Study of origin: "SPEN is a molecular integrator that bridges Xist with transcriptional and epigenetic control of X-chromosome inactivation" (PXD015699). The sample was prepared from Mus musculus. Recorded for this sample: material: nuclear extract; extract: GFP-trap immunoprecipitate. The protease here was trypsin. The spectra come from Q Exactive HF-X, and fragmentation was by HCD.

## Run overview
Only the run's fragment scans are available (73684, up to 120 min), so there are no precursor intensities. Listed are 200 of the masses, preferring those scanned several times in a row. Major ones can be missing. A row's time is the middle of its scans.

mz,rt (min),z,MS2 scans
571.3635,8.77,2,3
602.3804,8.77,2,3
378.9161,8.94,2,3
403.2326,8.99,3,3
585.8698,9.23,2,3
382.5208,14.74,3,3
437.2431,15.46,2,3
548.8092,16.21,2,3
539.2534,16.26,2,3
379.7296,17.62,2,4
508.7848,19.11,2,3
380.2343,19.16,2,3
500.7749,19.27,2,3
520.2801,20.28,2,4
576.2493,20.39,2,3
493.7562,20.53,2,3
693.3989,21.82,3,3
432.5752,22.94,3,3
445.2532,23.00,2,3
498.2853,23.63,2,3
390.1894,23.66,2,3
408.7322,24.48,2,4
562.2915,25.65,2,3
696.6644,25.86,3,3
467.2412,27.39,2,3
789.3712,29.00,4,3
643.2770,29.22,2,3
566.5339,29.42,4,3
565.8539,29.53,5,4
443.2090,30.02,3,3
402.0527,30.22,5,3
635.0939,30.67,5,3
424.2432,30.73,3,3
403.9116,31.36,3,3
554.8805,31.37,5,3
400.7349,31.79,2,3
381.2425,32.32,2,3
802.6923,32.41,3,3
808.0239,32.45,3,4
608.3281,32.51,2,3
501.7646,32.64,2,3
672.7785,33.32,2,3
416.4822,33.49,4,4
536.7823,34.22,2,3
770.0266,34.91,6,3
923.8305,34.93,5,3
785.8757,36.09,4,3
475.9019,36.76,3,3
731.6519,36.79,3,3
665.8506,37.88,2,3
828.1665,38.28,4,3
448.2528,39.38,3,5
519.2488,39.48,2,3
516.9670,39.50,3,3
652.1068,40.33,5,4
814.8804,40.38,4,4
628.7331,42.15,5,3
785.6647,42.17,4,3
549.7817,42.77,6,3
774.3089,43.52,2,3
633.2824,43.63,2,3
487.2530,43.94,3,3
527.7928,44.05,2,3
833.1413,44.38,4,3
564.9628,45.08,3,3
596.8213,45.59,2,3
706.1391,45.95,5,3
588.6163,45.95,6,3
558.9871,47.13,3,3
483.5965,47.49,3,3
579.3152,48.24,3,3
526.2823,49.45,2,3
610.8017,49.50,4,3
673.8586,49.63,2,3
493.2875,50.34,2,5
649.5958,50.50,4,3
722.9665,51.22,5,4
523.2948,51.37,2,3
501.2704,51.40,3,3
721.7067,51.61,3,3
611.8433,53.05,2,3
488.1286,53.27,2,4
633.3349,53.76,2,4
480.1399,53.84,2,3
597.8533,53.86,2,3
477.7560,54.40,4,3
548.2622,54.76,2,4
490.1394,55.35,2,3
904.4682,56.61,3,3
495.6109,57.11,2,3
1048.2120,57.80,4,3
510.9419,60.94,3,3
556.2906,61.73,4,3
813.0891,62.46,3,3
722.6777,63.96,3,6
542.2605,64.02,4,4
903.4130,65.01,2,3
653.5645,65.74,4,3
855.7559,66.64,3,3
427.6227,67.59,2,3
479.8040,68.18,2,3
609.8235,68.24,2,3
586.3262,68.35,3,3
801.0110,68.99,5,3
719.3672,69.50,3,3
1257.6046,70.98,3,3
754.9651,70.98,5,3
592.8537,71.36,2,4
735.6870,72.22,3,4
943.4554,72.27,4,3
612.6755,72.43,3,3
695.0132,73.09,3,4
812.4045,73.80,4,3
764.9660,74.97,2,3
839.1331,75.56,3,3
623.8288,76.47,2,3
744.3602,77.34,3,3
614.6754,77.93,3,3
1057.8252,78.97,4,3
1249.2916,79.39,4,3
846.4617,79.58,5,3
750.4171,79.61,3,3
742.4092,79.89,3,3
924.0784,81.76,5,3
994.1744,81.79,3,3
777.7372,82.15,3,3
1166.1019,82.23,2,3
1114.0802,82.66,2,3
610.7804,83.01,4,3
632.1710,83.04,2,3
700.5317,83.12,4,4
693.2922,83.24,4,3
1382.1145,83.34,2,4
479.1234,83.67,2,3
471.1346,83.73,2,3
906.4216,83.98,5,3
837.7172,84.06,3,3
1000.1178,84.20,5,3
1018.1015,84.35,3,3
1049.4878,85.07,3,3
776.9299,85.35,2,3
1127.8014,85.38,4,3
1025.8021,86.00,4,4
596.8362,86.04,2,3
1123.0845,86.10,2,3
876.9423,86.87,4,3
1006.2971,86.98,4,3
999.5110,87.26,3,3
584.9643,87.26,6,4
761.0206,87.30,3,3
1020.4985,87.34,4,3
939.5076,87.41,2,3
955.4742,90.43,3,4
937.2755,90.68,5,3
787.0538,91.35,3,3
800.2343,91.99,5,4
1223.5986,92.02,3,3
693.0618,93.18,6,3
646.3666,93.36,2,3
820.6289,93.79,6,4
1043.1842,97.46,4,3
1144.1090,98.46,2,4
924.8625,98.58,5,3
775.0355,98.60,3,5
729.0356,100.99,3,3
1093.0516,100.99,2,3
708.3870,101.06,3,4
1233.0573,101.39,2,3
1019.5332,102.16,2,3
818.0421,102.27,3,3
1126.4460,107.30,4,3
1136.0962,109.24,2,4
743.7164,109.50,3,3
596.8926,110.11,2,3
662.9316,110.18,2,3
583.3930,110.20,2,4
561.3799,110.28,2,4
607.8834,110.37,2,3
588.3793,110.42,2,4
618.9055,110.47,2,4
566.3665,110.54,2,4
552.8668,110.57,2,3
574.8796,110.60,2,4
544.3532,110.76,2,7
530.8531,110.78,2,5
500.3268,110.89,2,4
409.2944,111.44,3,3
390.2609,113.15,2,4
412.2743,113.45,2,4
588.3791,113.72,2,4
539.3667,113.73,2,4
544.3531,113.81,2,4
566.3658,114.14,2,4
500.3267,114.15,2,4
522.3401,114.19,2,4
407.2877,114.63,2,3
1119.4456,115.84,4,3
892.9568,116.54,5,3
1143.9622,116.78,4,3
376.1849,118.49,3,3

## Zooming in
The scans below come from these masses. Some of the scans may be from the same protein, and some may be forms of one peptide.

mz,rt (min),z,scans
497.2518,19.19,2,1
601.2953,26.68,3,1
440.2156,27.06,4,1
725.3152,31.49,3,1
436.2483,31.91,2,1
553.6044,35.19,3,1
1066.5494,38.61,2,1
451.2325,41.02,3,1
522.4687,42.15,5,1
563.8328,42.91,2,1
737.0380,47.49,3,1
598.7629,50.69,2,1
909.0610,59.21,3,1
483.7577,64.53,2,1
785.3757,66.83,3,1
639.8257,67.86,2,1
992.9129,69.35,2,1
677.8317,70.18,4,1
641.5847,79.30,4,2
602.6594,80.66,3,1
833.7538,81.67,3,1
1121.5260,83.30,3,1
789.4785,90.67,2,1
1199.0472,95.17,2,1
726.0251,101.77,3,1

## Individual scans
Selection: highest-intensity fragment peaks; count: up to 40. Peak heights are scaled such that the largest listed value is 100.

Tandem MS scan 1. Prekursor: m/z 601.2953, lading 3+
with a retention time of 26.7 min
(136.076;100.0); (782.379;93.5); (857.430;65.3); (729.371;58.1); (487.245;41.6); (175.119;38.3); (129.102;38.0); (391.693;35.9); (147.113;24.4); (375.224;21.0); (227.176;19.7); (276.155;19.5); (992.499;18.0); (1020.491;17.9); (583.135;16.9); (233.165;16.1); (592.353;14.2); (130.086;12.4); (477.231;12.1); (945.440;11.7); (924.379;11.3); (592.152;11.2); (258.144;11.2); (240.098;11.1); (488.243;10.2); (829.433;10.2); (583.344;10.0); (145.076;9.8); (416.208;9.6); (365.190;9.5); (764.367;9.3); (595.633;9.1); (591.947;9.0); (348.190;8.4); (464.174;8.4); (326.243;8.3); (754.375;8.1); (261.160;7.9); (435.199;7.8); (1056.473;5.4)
Likeliest peptide: RMQALEQYPAHENSK
Assignment confidence: 0.99
Fragment annotation: 147.11 is y1 +K, 348.19 is y3 +NS, 477.23 is y4 +E, 782.38 is y7 +PAH, 391.69 is y7++, 945.44 is y8 +Y, 416.21 is b3 +RMQ, 487.25 is b4 +A, 729.37 is b6 +LE, 365.19 is b6++, 857.43 is b7 +Q, 1020.49 is b8 +Y, 129.10 is y1-H2O, 130.09 is y1-NH3, 764.37 is y7-H2O, 1056.47 is y9-NH3, 829.43 is a7, 992.50 is a8, 435.20 is PAHE internal, 136.08 is Y immonium

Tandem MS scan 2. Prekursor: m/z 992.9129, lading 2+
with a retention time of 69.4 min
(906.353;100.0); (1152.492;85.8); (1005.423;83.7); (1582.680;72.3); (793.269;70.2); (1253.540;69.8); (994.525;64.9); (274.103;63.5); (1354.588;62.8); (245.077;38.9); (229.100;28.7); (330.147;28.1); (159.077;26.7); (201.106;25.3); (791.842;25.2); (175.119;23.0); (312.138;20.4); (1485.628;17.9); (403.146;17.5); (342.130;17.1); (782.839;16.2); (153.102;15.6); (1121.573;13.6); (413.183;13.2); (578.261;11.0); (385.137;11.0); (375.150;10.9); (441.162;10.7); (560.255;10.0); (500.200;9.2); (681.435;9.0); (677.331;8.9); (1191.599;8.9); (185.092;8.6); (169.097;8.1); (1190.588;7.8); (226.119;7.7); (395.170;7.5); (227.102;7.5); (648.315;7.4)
Likeliest peptide: SADEPM(ox)TTFVLCNE(-h2o)CGNR
Assignment confidence: 0.15
Other possibilities: SADEPM(ox)T(-h2o)TFVLCNECGNR (0.10); SADEPM(ox)TT(-h2o)FVLCNECGNR (0.10)
Fragment annotation for the leading candidate: 175.12 is y1 +R, 1485.63 is y13, 1582.68 is y14 +P, 791.84 is y14++, 159.08 is b2 +SA, 274.10 is b3 +D, 403.15 is b4 +E, 500.20 is b5 +P, 782.84 is y14-H2O++, 385.14 is b4-H2O, 375.15 is a4, 342.13 is DEP internal

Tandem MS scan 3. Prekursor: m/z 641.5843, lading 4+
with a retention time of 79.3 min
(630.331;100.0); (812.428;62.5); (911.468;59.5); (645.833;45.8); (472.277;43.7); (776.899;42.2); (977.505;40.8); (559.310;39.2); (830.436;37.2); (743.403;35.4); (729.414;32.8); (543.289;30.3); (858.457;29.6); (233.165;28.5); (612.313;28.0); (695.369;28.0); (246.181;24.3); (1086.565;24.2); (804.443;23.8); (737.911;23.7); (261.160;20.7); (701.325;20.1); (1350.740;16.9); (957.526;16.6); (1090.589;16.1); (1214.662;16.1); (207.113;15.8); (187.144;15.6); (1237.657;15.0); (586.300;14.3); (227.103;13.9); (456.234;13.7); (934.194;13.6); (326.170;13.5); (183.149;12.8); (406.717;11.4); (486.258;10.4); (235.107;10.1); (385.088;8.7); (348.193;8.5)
Likeliest peptide: REFGRYGPIVDVYVPLDFYTR via the M+1 peak
Assignment confidence: 0.90
Fragment annotation: 586.30 is y4, 701.33 is y5 +D, 911.47 is y7 +PL, 456.23 is y7++, 645.83 is b11++, 695.37 is b12++ +V, 776.90 is b13++ +Y, 326.17 is PLD internal

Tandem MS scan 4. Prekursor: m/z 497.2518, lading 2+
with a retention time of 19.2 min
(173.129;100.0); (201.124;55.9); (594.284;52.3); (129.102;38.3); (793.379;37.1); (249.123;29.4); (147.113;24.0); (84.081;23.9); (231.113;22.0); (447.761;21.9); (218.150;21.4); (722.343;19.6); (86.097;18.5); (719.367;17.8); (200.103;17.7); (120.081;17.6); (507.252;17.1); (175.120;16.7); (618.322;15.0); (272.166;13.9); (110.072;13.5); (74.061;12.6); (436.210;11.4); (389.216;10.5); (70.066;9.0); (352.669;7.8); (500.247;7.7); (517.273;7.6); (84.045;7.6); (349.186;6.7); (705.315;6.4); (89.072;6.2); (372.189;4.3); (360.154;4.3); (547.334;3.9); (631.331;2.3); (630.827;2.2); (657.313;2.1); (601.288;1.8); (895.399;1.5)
Likeliest peptide: SLAQSASSSR
Assignment confidence: 0.99
Fragment annotation: 175.12 is y1 +R, 349.19 is y3 +SS, 436.21 is y4 +S, 507.25 is y5 +A, 594.28 is y6 +S, 722.34 is y7 +Q, 793.38 is y8 +A, 201.12 is b2 +SL, 705.32 is y7-NH3, 352.67 is y7-H2O++, 173.13 is a2, 200.10 is AQ internal, 84.05 is Q-NH3 immonium, 86.10 is L/I immonium

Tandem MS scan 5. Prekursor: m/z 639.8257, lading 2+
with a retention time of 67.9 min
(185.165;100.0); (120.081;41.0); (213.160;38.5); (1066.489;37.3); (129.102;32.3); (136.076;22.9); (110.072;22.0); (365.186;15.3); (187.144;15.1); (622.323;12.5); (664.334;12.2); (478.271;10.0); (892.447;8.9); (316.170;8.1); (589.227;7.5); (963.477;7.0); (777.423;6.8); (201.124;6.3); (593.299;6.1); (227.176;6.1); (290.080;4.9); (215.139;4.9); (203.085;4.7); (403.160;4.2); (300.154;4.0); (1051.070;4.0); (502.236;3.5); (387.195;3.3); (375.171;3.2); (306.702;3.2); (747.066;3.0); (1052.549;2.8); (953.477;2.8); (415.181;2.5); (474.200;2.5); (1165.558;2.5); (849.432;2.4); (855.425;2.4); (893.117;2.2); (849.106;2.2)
Likeliest peptide: LVCADIADISMK
Assignment confidence: 0.99
Fragment annotation: 365.19 is y3 +SMK, 478.27 is y4 +I, 593.30 is y5 +D, 664.33 is y6 +A, 777.42 is y7 +I, 892.45 is y8 +D, 963.48 is y9 +A, 1066.49 is y10 +C, 1165.56 is y11 +V, 213.16 is b2 +LV, 316.17 is b3 +C, 502.24 is b5 +AD, 129.10 is y1-H2O, 185.17 is a2, 201.12 is IS internal, 203.09 is VC internal, 290.08 is CAD internal, 300.15 is ADI internal, 415.18 is DIAD internal

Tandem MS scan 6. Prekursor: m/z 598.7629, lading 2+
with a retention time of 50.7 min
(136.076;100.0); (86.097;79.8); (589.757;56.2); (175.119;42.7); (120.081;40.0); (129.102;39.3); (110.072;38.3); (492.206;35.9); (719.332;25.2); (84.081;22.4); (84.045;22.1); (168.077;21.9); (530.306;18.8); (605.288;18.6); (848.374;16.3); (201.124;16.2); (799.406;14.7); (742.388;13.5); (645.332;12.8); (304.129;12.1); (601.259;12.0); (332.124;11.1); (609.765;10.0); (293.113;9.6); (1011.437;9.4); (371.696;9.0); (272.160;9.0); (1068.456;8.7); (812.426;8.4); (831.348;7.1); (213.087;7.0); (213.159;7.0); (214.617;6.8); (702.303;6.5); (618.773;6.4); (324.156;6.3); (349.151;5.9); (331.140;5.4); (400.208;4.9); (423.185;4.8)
Likeliest peptide: not identified

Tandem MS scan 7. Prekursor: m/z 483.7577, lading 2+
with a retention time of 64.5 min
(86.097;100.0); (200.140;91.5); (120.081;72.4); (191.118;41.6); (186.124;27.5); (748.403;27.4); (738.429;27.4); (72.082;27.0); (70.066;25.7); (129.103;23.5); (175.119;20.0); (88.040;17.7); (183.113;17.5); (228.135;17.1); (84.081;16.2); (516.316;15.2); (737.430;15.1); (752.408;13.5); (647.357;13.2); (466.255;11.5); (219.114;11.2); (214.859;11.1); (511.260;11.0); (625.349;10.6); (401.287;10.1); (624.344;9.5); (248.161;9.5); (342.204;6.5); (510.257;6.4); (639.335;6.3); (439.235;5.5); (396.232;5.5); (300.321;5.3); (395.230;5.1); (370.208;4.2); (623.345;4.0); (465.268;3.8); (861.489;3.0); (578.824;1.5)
Likeliest peptide: AFTMDILR
Assignment confidence: 0.99
Fragment annotation: 175.12 is y1 +R, 401.29 is y3 +IL, 516.32 is y4 +D, 647.36 is y5 +M, 748.40 is y6 +T, 219.11 is b2 +AF, 439.24 is y7-H2O++, 191.12 is a2, 342.20 is DIL internal, 86.10 is L/I immonium, 88.04 is D immonium, 120.08 is F immonium

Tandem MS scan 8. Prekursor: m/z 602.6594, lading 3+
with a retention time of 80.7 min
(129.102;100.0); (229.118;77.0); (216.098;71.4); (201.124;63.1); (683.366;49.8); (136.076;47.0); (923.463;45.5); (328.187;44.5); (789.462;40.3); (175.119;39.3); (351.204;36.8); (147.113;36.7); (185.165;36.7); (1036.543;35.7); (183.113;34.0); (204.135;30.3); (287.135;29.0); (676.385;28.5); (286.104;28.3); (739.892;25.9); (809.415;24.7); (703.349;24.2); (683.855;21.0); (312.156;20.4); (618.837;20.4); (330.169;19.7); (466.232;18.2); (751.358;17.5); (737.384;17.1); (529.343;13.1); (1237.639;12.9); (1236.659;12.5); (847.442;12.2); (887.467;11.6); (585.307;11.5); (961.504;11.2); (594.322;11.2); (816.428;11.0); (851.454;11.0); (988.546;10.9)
Likeliest peptide: LDVLESLLNSQKDFGK
Assignment confidence: 0.99
Fragment annotation: 147.11 is y1 +K, 204.14 is y2 +G, 351.20 is y3 +F, 466.23 is y4 +D, 594.32 is y5 +K, 809.42 is y7 +SQ, 923.46 is y8 +N, 1036.54 is y9 +L, 1236.66 is y11 +SL, 618.84 is y11++, 739.89 is y13++ +LE, 229.12 is b2 +LD, 328.19 is b3 +V, 129.10 is y1-H2O, 201.12 is a2, 216.10 is SQ internal, 312.16 is LES-H2O internal, 330.17 is LES internal

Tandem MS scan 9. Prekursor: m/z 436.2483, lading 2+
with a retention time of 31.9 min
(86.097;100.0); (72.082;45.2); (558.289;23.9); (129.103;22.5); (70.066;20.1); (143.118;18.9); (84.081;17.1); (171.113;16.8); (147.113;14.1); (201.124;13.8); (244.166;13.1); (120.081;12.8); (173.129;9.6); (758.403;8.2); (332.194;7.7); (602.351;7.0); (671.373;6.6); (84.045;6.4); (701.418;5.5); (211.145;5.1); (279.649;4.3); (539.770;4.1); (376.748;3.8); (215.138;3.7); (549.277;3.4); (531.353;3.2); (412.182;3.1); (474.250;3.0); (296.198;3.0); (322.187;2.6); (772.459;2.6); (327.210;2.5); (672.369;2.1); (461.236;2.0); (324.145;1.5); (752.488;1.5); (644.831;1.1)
Likeliest peptide: ISLPEGQK
Assignment confidence: 0.99
Fragment annotation: 147.11 is y1 +K, 332.19 is y3 +GQ, 461.24 is y4 +E, 558.29 is y5 +P, 279.65 is y5++, 671.37 is y6 +L, 758.40 is y7 +S, 201.12 is b2 +IS, 129.10 is y1-H2O, 296.20 is b3-H2O, 173.13 is a2, 211.15 is LP internal, 412.18 is PEGQ internal, 70.07 is P immonium, 84.05 is E-H2O immonium, 84.08 is K-NH3 immonium, 86.10 is L/I immonium

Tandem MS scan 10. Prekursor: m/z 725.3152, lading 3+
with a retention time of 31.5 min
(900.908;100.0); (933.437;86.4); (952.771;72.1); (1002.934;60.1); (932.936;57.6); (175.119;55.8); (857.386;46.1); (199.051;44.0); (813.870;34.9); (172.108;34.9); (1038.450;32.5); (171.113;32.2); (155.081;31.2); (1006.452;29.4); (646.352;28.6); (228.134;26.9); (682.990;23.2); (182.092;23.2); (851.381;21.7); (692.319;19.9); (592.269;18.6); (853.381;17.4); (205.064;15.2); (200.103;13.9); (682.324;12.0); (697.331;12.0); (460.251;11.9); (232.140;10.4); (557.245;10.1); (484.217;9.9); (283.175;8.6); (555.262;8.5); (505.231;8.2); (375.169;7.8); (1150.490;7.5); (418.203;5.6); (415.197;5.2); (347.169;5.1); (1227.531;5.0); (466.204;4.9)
Likeliest peptide: none found

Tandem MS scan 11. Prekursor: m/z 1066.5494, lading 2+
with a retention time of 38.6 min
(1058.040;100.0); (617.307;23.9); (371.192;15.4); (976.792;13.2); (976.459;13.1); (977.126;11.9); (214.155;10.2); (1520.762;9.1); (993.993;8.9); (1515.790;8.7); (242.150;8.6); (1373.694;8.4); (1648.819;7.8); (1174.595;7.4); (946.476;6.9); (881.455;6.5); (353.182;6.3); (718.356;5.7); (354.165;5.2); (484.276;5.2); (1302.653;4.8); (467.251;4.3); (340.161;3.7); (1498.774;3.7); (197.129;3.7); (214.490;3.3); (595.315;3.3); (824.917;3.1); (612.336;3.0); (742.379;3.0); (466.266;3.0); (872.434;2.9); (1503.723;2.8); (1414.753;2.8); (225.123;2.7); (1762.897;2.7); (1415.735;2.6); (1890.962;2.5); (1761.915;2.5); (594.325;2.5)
Likeliest peptide: QIEIQFAQGDRKTPNQMK
Assignment confidence: 0.99
Fragment annotation: 617.31 is y5, 718.36 is y6 +T, 1174.60 is y10, 1302.65 is y11 +Q, 1373.69 is y12 +A, 1520.76 is y13 +F, 1648.82 is y14 +Q, 824.92 is y14++, 1761.92 is y15 +I, 881.46 is y15++, 1890.96 is y16 +E, 242.15 is b2 +QI, 371.19 is b3 +E, 484.28 is b4 +I, 612.34 is b5 +Q, 1414.75 is b12, 1515.79 is b13 +T, 1503.72 is y13-NH3, 225.12 is b2-NH3, 353.18 is b3-H2O, 354.17 is b3-NH3, 466.27 is b4-H2O, 467.25 is b4-NH3, 594.33 is b5-H2O, 742.38 is b6-NH3, 1498.77 is b13-NH3, 214.16 is a2, 1058.04 is prec-NH3++, 340.16 is PNQ internal

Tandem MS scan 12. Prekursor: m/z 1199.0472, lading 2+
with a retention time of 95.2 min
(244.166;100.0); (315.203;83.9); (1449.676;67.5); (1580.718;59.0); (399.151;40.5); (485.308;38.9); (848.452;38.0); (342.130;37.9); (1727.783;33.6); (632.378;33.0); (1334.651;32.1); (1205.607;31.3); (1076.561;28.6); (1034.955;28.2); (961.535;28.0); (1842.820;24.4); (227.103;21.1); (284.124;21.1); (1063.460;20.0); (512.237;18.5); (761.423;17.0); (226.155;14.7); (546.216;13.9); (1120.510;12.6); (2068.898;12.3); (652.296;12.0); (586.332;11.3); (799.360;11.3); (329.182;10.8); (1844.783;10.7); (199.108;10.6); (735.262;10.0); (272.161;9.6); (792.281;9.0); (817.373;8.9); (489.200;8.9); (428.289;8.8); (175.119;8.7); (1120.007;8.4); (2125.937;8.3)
Likeliest peptide: SALGPEDFMDEEDLSEFGIAPK
Assignment confidence: 0.99
Fragment annotation: 244.17 is y2 +PK, 315.20 is y3 +A, 428.29 is y4 +I, 485.31 is y5 +G, 632.38 is y6 +F, 761.42 is y7 +E, 848.45 is y8 +S, 961.54 is y9 +L, 1076.56 is y10 +D, 1205.61 is y11 +E, 1334.65 is y12 +E, 1449.68 is y13 +D, 1580.72 is y14 +M, 1727.78 is y15 +F, 1842.82 is y16 +D, 2068.90 is y18 +PE, 1034.96 is y18++, 2125.94 is y19 +G, 1120.01 is y20++ +L, 272.16 is b3 +SAL, 329.18 is b4 +G, 817.37 is b8, 226.16 is y2-H2O, 652.30 is b7-H2O, 799.36 is b8-H2O, 199.11 is PE-CO internal, 227.10 is PE internal, 284.12 is GPE internal, 342.13 is PED internal, 399.15 is GPED internal, 489.20 is PEDF internal, 735.26 is PEDFMD internal, 1120.51 is y20++ iso1

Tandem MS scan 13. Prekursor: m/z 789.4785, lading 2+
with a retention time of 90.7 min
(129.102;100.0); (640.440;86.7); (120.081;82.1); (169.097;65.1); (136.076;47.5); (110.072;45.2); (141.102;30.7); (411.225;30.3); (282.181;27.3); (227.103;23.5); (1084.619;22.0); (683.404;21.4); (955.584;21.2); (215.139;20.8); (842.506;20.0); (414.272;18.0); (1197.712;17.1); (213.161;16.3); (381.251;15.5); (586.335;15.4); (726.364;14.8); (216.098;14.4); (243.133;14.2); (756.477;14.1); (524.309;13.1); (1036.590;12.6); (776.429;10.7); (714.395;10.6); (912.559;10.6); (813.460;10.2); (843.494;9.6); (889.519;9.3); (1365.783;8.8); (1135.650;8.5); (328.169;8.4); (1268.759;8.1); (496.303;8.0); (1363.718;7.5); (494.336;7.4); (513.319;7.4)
Likeliest peptide: VLPALELSDPGLLLK
Assignment confidence: 0.99
Fragment annotation: 640.44 is y6, 842.51 is y8 +SD, 955.58 is y9 +L, 1084.62 is y10 +E, 1197.71 is y11 +L, 1268.76 is y12 +A, 683.40 is y13++ +P, 213.16 is b2 +VL, 381.25 is b4 +PA, 494.34 is b5 +L, 129.10 is y1-H2O, 282.18 is LPA internal, 411.23 is PALE internal, 524.31 is PALEL internal

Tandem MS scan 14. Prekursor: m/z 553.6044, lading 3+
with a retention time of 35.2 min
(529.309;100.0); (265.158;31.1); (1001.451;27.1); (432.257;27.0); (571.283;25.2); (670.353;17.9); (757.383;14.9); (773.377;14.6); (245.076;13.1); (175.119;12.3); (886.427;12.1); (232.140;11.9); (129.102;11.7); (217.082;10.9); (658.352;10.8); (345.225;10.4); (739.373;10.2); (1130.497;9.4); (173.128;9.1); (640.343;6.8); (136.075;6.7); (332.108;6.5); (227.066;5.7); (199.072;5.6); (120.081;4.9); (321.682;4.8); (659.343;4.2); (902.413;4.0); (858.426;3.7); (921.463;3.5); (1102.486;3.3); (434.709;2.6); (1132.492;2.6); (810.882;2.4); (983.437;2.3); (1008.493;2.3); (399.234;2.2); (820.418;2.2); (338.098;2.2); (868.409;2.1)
Likeliest peptide: LERGDVSEDEPSLGR
Assignment confidence: 0.99
Fragment annotation: 175.12 is y1 +R, 232.14 is y2 +G, 345.23 is y3 +L, 432.26 is y4 +S, 529.31 is y5 +P, 265.16 is y5++, 658.35 is y6 +E, 773.38 is y7 +D, 902.41 is y8 +E, 399.23 is b3 +LER, 571.28 is b5 +GD, 670.35 is b6 +V, 757.38 is b7 +S, 886.43 is b8 +E, 1001.45 is b9 +D, 1130.50 is b10 +E, 640.34 is y6-H2O, 739.37 is b7-H2O, 868.41 is b8-H2O, 434.71 is b8-H2O++, 983.44 is b9-H2O, 858.43 is a8, 199.07 is SE-H2O internal, 217.08 is SE internal, 227.07 is ED-H2O internal, 245.08 is ED internal, 332.11 is SED internal

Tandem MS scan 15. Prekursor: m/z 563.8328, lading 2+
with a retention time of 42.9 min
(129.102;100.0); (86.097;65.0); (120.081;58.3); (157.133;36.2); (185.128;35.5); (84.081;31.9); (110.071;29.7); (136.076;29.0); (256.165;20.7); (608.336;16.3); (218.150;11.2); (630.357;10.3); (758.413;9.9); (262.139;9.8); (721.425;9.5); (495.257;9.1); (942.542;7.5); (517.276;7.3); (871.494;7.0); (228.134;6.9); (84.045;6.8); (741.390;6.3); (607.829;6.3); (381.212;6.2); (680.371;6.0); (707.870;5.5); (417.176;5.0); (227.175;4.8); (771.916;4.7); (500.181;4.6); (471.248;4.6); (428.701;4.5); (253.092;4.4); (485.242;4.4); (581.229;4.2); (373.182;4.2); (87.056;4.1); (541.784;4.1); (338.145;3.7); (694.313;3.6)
Likeliest peptide: ALALQLNQQK
Assignment confidence: 0.99
Fragment annotation: 517.28 is y4, 630.36 is y5 +L, 758.41 is y6 +Q, 871.49 is y7 +L, 942.54 is y8 +A, 185.13 is b2 +AL, 256.17 is b3 +A, 129.10 is y1-H2O, 741.39 is y6-NH3, 157.13 is a2, 84.05 is Q-NH3 immonium, 84.08 is K-NH3 immonium, 86.10 is L/I immonium, 87.06 is N immonium
Likely co-fragmented peptide: FKAEHDQLLLNYAK (3+), giving 218.15 is y2, 381.21 is y3, 495.26 is y4, 608.34 is y5, 721.43 is y6

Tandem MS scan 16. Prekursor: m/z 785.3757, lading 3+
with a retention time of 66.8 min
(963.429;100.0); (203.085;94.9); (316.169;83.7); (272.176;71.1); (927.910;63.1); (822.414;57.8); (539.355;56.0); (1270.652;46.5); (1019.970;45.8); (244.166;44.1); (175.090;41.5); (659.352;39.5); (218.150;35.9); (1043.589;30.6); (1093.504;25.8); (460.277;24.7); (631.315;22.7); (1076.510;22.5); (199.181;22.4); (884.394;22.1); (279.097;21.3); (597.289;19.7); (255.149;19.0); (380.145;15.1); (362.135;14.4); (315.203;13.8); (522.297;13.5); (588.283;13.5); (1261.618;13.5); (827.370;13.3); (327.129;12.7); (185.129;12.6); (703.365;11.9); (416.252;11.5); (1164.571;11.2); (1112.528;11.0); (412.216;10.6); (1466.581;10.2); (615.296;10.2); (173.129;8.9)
Likeliest peptide: YDTVLKDEEPGDGLYGWTAPK
Assignment confidence: 0.90
Fragment annotation: 244.17 is y2 +PK, 315.20 is y3 +A, 416.25 is y4 +T, 659.35 is y6 +GW, 822.41 is y7 +Y, 1164.57 is y11, 1261.62 is y12 +P, 631.32 is y12++, 279.10 is b2 +YD, 380.15 is b3 +T, 1093.50 is b9, 362.14 is b3-H2O, 703.37 is b6-NH3, 327.13 is PGDG internal

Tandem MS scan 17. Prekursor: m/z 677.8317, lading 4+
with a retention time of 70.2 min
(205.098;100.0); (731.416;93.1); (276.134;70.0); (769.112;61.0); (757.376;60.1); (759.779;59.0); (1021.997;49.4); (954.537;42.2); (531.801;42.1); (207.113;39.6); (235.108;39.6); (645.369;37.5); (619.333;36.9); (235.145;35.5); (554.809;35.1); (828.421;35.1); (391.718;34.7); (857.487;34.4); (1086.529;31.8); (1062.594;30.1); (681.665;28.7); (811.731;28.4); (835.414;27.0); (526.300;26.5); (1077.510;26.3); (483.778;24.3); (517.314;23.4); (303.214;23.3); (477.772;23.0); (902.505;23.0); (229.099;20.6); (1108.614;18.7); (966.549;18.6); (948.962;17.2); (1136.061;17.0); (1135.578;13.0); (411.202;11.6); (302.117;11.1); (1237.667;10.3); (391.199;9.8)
Likeliest peptide: GFAYVQFEDVRDAEDALHNLDRK
Assignment confidence: 0.90
Fragment annotation: 303.21 is y2 +RK, 645.37 is y5 +NLD, 391.72 is y6++ +H, 966.55 is y8 +AL, 483.78 is y8++, 1022.00 is y17++, 681.67 is y17+++, 757.38 is y19+++ +VQ, 811.73 is y20+++ +Y, 835.41 is y21+++ +A, 205.10 is b2 +GF, 276.13 is b3 +A, 1077.51 is y18-NH3++, 391.20 is YVQ internal

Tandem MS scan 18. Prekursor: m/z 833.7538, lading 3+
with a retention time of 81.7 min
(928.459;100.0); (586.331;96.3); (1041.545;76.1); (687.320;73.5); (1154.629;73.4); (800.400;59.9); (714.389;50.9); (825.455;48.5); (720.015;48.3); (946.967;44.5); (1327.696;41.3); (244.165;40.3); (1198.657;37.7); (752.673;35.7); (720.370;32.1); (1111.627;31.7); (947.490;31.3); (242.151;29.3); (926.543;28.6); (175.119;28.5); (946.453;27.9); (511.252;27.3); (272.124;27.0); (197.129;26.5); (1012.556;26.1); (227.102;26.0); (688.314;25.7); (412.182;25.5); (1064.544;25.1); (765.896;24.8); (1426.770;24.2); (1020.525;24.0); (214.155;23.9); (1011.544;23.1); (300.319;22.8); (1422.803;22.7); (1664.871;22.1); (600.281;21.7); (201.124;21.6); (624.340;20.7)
Likeliest peptide: VGDTSFDLPEANVLIQISSHGGSR
Assignment confidence: 0.90
Fragment annotation: 175.12 is y1 +R, 600.28 is y6, 687.32 is y7 +S, 800.40 is y8 +I, 928.46 is y9 +Q, 1041.55 is y10 +I, 1154.63 is y11 +L, 1664.87 is y16, 1020.53 is y19++ +FDL, 272.12 is b3 +VGD, 412.18 is PEAN internal, 511.25 is PEANV internal

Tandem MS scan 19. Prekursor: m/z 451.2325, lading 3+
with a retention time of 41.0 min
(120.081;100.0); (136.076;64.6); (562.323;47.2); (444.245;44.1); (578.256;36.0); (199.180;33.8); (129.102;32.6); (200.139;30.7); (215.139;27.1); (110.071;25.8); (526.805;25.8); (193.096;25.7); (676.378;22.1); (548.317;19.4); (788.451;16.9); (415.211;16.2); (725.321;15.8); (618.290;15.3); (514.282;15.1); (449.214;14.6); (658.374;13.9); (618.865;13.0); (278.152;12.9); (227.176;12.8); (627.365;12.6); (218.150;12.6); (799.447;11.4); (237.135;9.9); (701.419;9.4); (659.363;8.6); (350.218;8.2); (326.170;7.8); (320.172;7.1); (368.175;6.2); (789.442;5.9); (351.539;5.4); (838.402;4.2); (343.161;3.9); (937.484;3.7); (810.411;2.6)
Likeliest peptide: RYEEFLVHMK
Assignment confidence: 0.99
Fragment annotation: 278.15 is y2 +MK, 415.21 is y3 +H, 514.28 is y4 +V, 627.37 is y5 +L, 320.17 is b2 +RY, 449.21 is b3 +E, 578.26 is b4 +E, 725.32 is b5 +F, 838.40 is b6 +L, 937.48 is b7 +V, 129.10 is y1-H2O, 810.41 is a6, 237.14 is VH internal, 350.22 is LVH internal, 368.18 is VHM internal, 110.07 is H immonium, 120.08 is F immonium, 136.08 is Y immonium

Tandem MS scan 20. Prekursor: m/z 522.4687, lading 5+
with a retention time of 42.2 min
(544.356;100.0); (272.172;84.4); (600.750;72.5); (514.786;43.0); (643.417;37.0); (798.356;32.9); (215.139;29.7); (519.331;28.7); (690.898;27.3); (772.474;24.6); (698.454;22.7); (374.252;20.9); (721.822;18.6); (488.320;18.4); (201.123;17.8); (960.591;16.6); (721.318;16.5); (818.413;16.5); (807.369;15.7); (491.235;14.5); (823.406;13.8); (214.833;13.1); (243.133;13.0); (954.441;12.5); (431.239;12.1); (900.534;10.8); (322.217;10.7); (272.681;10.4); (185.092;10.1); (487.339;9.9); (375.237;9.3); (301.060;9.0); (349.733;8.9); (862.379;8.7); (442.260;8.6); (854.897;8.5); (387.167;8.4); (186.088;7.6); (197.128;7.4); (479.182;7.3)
Likeliest peptide: LEEGHSSAVAAHYNELQEVGLAKR
Assignment confidence: 0.90
Fragment annotation: 374.25 is y3 +AKR, 487.34 is y4 +L, 544.36 is y5 +G, 272.68 is y5++, 643.42 is y6 +V, 322.22 is y6++, 772.47 is y7 +E, 900.53 is y8 +Q, 243.13 is b2 +LE, 491.24 is b10++, 798.36 is b15++, 854.90 is b16++ +L, 442.26 is y8-NH3++, 215.14 is a2

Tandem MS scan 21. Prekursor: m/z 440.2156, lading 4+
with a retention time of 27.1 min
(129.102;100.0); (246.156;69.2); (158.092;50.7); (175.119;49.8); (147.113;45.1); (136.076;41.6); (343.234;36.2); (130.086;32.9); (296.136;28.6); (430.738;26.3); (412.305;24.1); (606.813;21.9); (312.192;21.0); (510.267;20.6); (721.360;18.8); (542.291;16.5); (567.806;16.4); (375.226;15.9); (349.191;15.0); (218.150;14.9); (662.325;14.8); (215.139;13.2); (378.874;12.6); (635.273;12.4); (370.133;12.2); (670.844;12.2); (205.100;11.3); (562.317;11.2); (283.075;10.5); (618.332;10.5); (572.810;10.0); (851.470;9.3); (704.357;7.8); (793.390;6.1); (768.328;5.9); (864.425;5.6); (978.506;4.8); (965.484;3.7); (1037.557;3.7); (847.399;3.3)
Likeliest peptide: NAMTQEAIREHQMAK
Assignment confidence: 0.99
Fragment annotation: 147.11 is y1 +K, 218.15 is y2 +A, 349.19 is y3 +M, 542.29 is y9++, 606.81 is y10++ +E, 670.84 is y11++ +Q, 721.36 is y12++ +T, 129.10 is y1-H2O, 130.09 is y1-NH3, 662.33 is y11-NH3++, 158.09 is a2
Likely co-fragmented peptide: SAHLTNPWNEHKPVK (4+), giving 296.14 is b3, 343.23 is y3, 510.27 is b5, 851.47 is y7, 1037.56 is y8

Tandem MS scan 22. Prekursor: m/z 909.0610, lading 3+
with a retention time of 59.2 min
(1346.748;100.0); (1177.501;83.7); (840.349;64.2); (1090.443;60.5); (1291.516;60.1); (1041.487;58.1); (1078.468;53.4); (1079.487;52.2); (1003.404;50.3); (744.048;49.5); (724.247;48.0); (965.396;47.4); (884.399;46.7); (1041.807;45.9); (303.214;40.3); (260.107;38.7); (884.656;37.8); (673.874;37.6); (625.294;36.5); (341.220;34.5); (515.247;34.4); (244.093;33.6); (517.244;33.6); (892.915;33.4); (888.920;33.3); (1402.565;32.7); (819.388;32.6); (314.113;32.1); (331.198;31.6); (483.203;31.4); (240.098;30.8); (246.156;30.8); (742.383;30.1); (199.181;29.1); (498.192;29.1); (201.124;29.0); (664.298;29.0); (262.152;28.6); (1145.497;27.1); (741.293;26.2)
Likeliest peptide: MQKEFGEDLVEQNSSYVQDS(ph)PSK
Assignment confidence: 0.95
Fragment annotation: 331.20 is y3 +PSK, 498.19 is y4 +S(ph), 741.29 is y6 +QD, 840.35 is y7 +V, 1003.40 is y8 +Y, 1090.44 is y9 +S, 1291.52 is y11 +NS, 260.11 is b2 +MQ, 517.24 is b4 +KE, 965.40 is b8, 483.20 is b8++, 1078.47 is b9 +L, 515.25 is y5-H3PO4, 724.25 is y6-NH3, 742.38 is y7-H3PO4, 1079.49 is y10-H3PO4, 1402.57 is y12-NH3, 244.09 is QD internal

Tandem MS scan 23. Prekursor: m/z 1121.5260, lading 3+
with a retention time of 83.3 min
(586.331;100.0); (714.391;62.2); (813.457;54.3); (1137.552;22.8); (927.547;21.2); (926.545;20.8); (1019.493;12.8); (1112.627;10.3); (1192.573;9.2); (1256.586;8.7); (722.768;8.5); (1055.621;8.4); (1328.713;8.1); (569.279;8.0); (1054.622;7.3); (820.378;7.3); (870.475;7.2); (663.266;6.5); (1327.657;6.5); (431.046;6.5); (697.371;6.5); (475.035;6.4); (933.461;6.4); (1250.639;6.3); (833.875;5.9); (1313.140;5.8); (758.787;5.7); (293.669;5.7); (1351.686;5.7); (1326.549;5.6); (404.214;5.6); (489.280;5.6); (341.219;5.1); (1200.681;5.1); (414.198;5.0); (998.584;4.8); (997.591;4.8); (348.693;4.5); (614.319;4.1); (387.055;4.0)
Likeliest peptide: not identified

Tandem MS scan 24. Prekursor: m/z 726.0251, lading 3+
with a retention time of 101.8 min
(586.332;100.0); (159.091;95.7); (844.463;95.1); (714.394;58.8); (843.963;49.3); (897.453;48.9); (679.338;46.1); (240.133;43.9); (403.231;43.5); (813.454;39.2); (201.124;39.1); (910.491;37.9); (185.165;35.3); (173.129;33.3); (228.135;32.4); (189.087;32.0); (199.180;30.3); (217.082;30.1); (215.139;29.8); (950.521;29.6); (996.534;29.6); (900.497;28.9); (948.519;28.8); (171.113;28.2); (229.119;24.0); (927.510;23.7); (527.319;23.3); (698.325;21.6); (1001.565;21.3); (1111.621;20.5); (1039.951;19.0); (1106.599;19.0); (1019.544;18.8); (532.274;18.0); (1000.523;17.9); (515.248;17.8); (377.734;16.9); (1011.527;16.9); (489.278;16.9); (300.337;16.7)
Likeliest peptide: SEWEATSIYLVFAFEKQQ
Assignment confidence: 0.90
Fragment annotation: 403.23 is y3 +KQQ, 532.27 is y4 +E, 679.34 is y5 +F, 897.45 is y7 +FA, 996.53 is y8 +V, 217.08 is b2 +SE, 515.25 is y4-NH3, 189.09 is a2, 159.09 is W immonium

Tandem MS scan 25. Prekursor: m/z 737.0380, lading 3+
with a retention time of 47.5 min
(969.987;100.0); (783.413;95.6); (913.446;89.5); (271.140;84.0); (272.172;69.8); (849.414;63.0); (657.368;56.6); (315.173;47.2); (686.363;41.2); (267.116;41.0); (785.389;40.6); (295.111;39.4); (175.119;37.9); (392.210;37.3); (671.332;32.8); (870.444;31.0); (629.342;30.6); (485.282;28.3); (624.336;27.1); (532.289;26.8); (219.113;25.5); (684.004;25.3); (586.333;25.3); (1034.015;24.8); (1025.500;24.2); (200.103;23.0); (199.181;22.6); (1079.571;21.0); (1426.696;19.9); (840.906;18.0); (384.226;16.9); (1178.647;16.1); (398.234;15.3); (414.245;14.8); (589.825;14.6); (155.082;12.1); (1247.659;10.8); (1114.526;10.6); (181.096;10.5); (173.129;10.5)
Likeliest peptide: AAQLQQLDRADESPGPPYPR
Assignment confidence: 0.99
Fragment annotation: 175.12 is y1 +R, 272.17 is y2 +P, 532.29 is y4 +PY, 629.34 is y5 +P, 315.17 is y5++, 686.36 is y6 +G, 783.41 is y7 +P, 392.21 is y7++, 870.44 is y8 +S, 1114.53 is y10 +DE, 671.33 is y12++ +RA, 785.39 is y14++ +LD, 849.41 is y15++ +Q, 913.45 is y16++ +Q, 969.99 is y17++ +L, 1034.02 is y18++ +Q, 271.14 is b3 +AAQ, 384.23 is b4 +L, 1426.70 is b13, 840.91 is y15-NH3++, 1025.50 is y18-NH3++, 155.08 is PG internal, 200.10 is AQ internal

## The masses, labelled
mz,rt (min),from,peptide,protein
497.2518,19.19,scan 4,SLAQSASSSR,Gpatch1
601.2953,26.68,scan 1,RMQALEQYPAHENSK,Rnmt
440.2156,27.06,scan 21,NAMTQEAIREHQMAK,Tcea3
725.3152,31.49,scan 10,unknown,-
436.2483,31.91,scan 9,ISLPEGQK,Tars2
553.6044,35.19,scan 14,LERGDVSEDEPSLGR,Rnmt
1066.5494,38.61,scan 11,QIEIQFAQGDRKTPNQMK,Srsf10
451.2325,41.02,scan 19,RYEEFLVHMK,Gpatch1
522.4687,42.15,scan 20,LEEGHSSAVAAHYNELQEVGLAKR,Rnmt
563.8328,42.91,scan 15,ALALQLNQQK,Dst
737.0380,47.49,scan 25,AAQLQQLDRADESPGPPYPR,Med26
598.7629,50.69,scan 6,unknown,-
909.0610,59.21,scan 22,MQKEFGEDLVEQNSSYVQDS(ph)PSK,Rnmt
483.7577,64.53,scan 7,AFTMDILR,Dst
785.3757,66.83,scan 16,YDTVLKDEEPGDGLYGWTAPK,Gpatch1
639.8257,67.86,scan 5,LVCADIADISMK,Rnmt
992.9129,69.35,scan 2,SADEPM(ox)TTFVLCNE(-h2o)CGNR (only a guess),"Tcea3, if the peptide is right"
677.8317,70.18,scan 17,GFAYVQFEDVRDAEDALHNLDRK,Srsf10
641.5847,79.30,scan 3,REFGRYGPIVDVYVPLDFYTR via the M+1 peak,Srsf10
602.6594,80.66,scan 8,LDVLESLLNSQKDFGK,Dst
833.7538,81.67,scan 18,VGDTSFDLPEANVLIQISSHGGSR,Ercc3
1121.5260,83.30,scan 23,unknown,-
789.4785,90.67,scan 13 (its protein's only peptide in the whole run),VLPALELSDPGLLLK,Slx4ip (rests on one peptide)
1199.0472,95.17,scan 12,SALGPEDFMDEEDLSEFGIAPK,Gpatch1
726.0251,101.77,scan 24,SEWEATSIYLVFAFEKQQ,Rnmt

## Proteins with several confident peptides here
- Scans 1, 5, 14, 20, 22 and 24: 6 peptides of mRNA cap guanine-N(7) methyltransferase (Rnmt, Q9D0L8). These scans cover residues 45-67, 94-108, 130-153, 212-223, 403-417 and 448-465 of its 465 residues.
- Scans 3, 11 and 17: 3 peptides of Serine/arginine-rich splicing factor 10 (Srsf10, Q9R0U0). These scans cover residues 28-48, 52-74 and 80-97 of its 262 residues.
- Scans 4, 12, 16 and 19: 4 peptides of G patch domain-containing protein 1 (Gpatch1, Q9DBM1). These scans cover residues 87-108, 308-328, 465-474 and 515-524 of its 930 residues.
- Scans 7, 8 and 15: 3 peptides of Dystonin (Dst, Q91ZU6). These scans cover residues 1325-1334, 4810-4825 and 5695-5702 of its 7393 residues.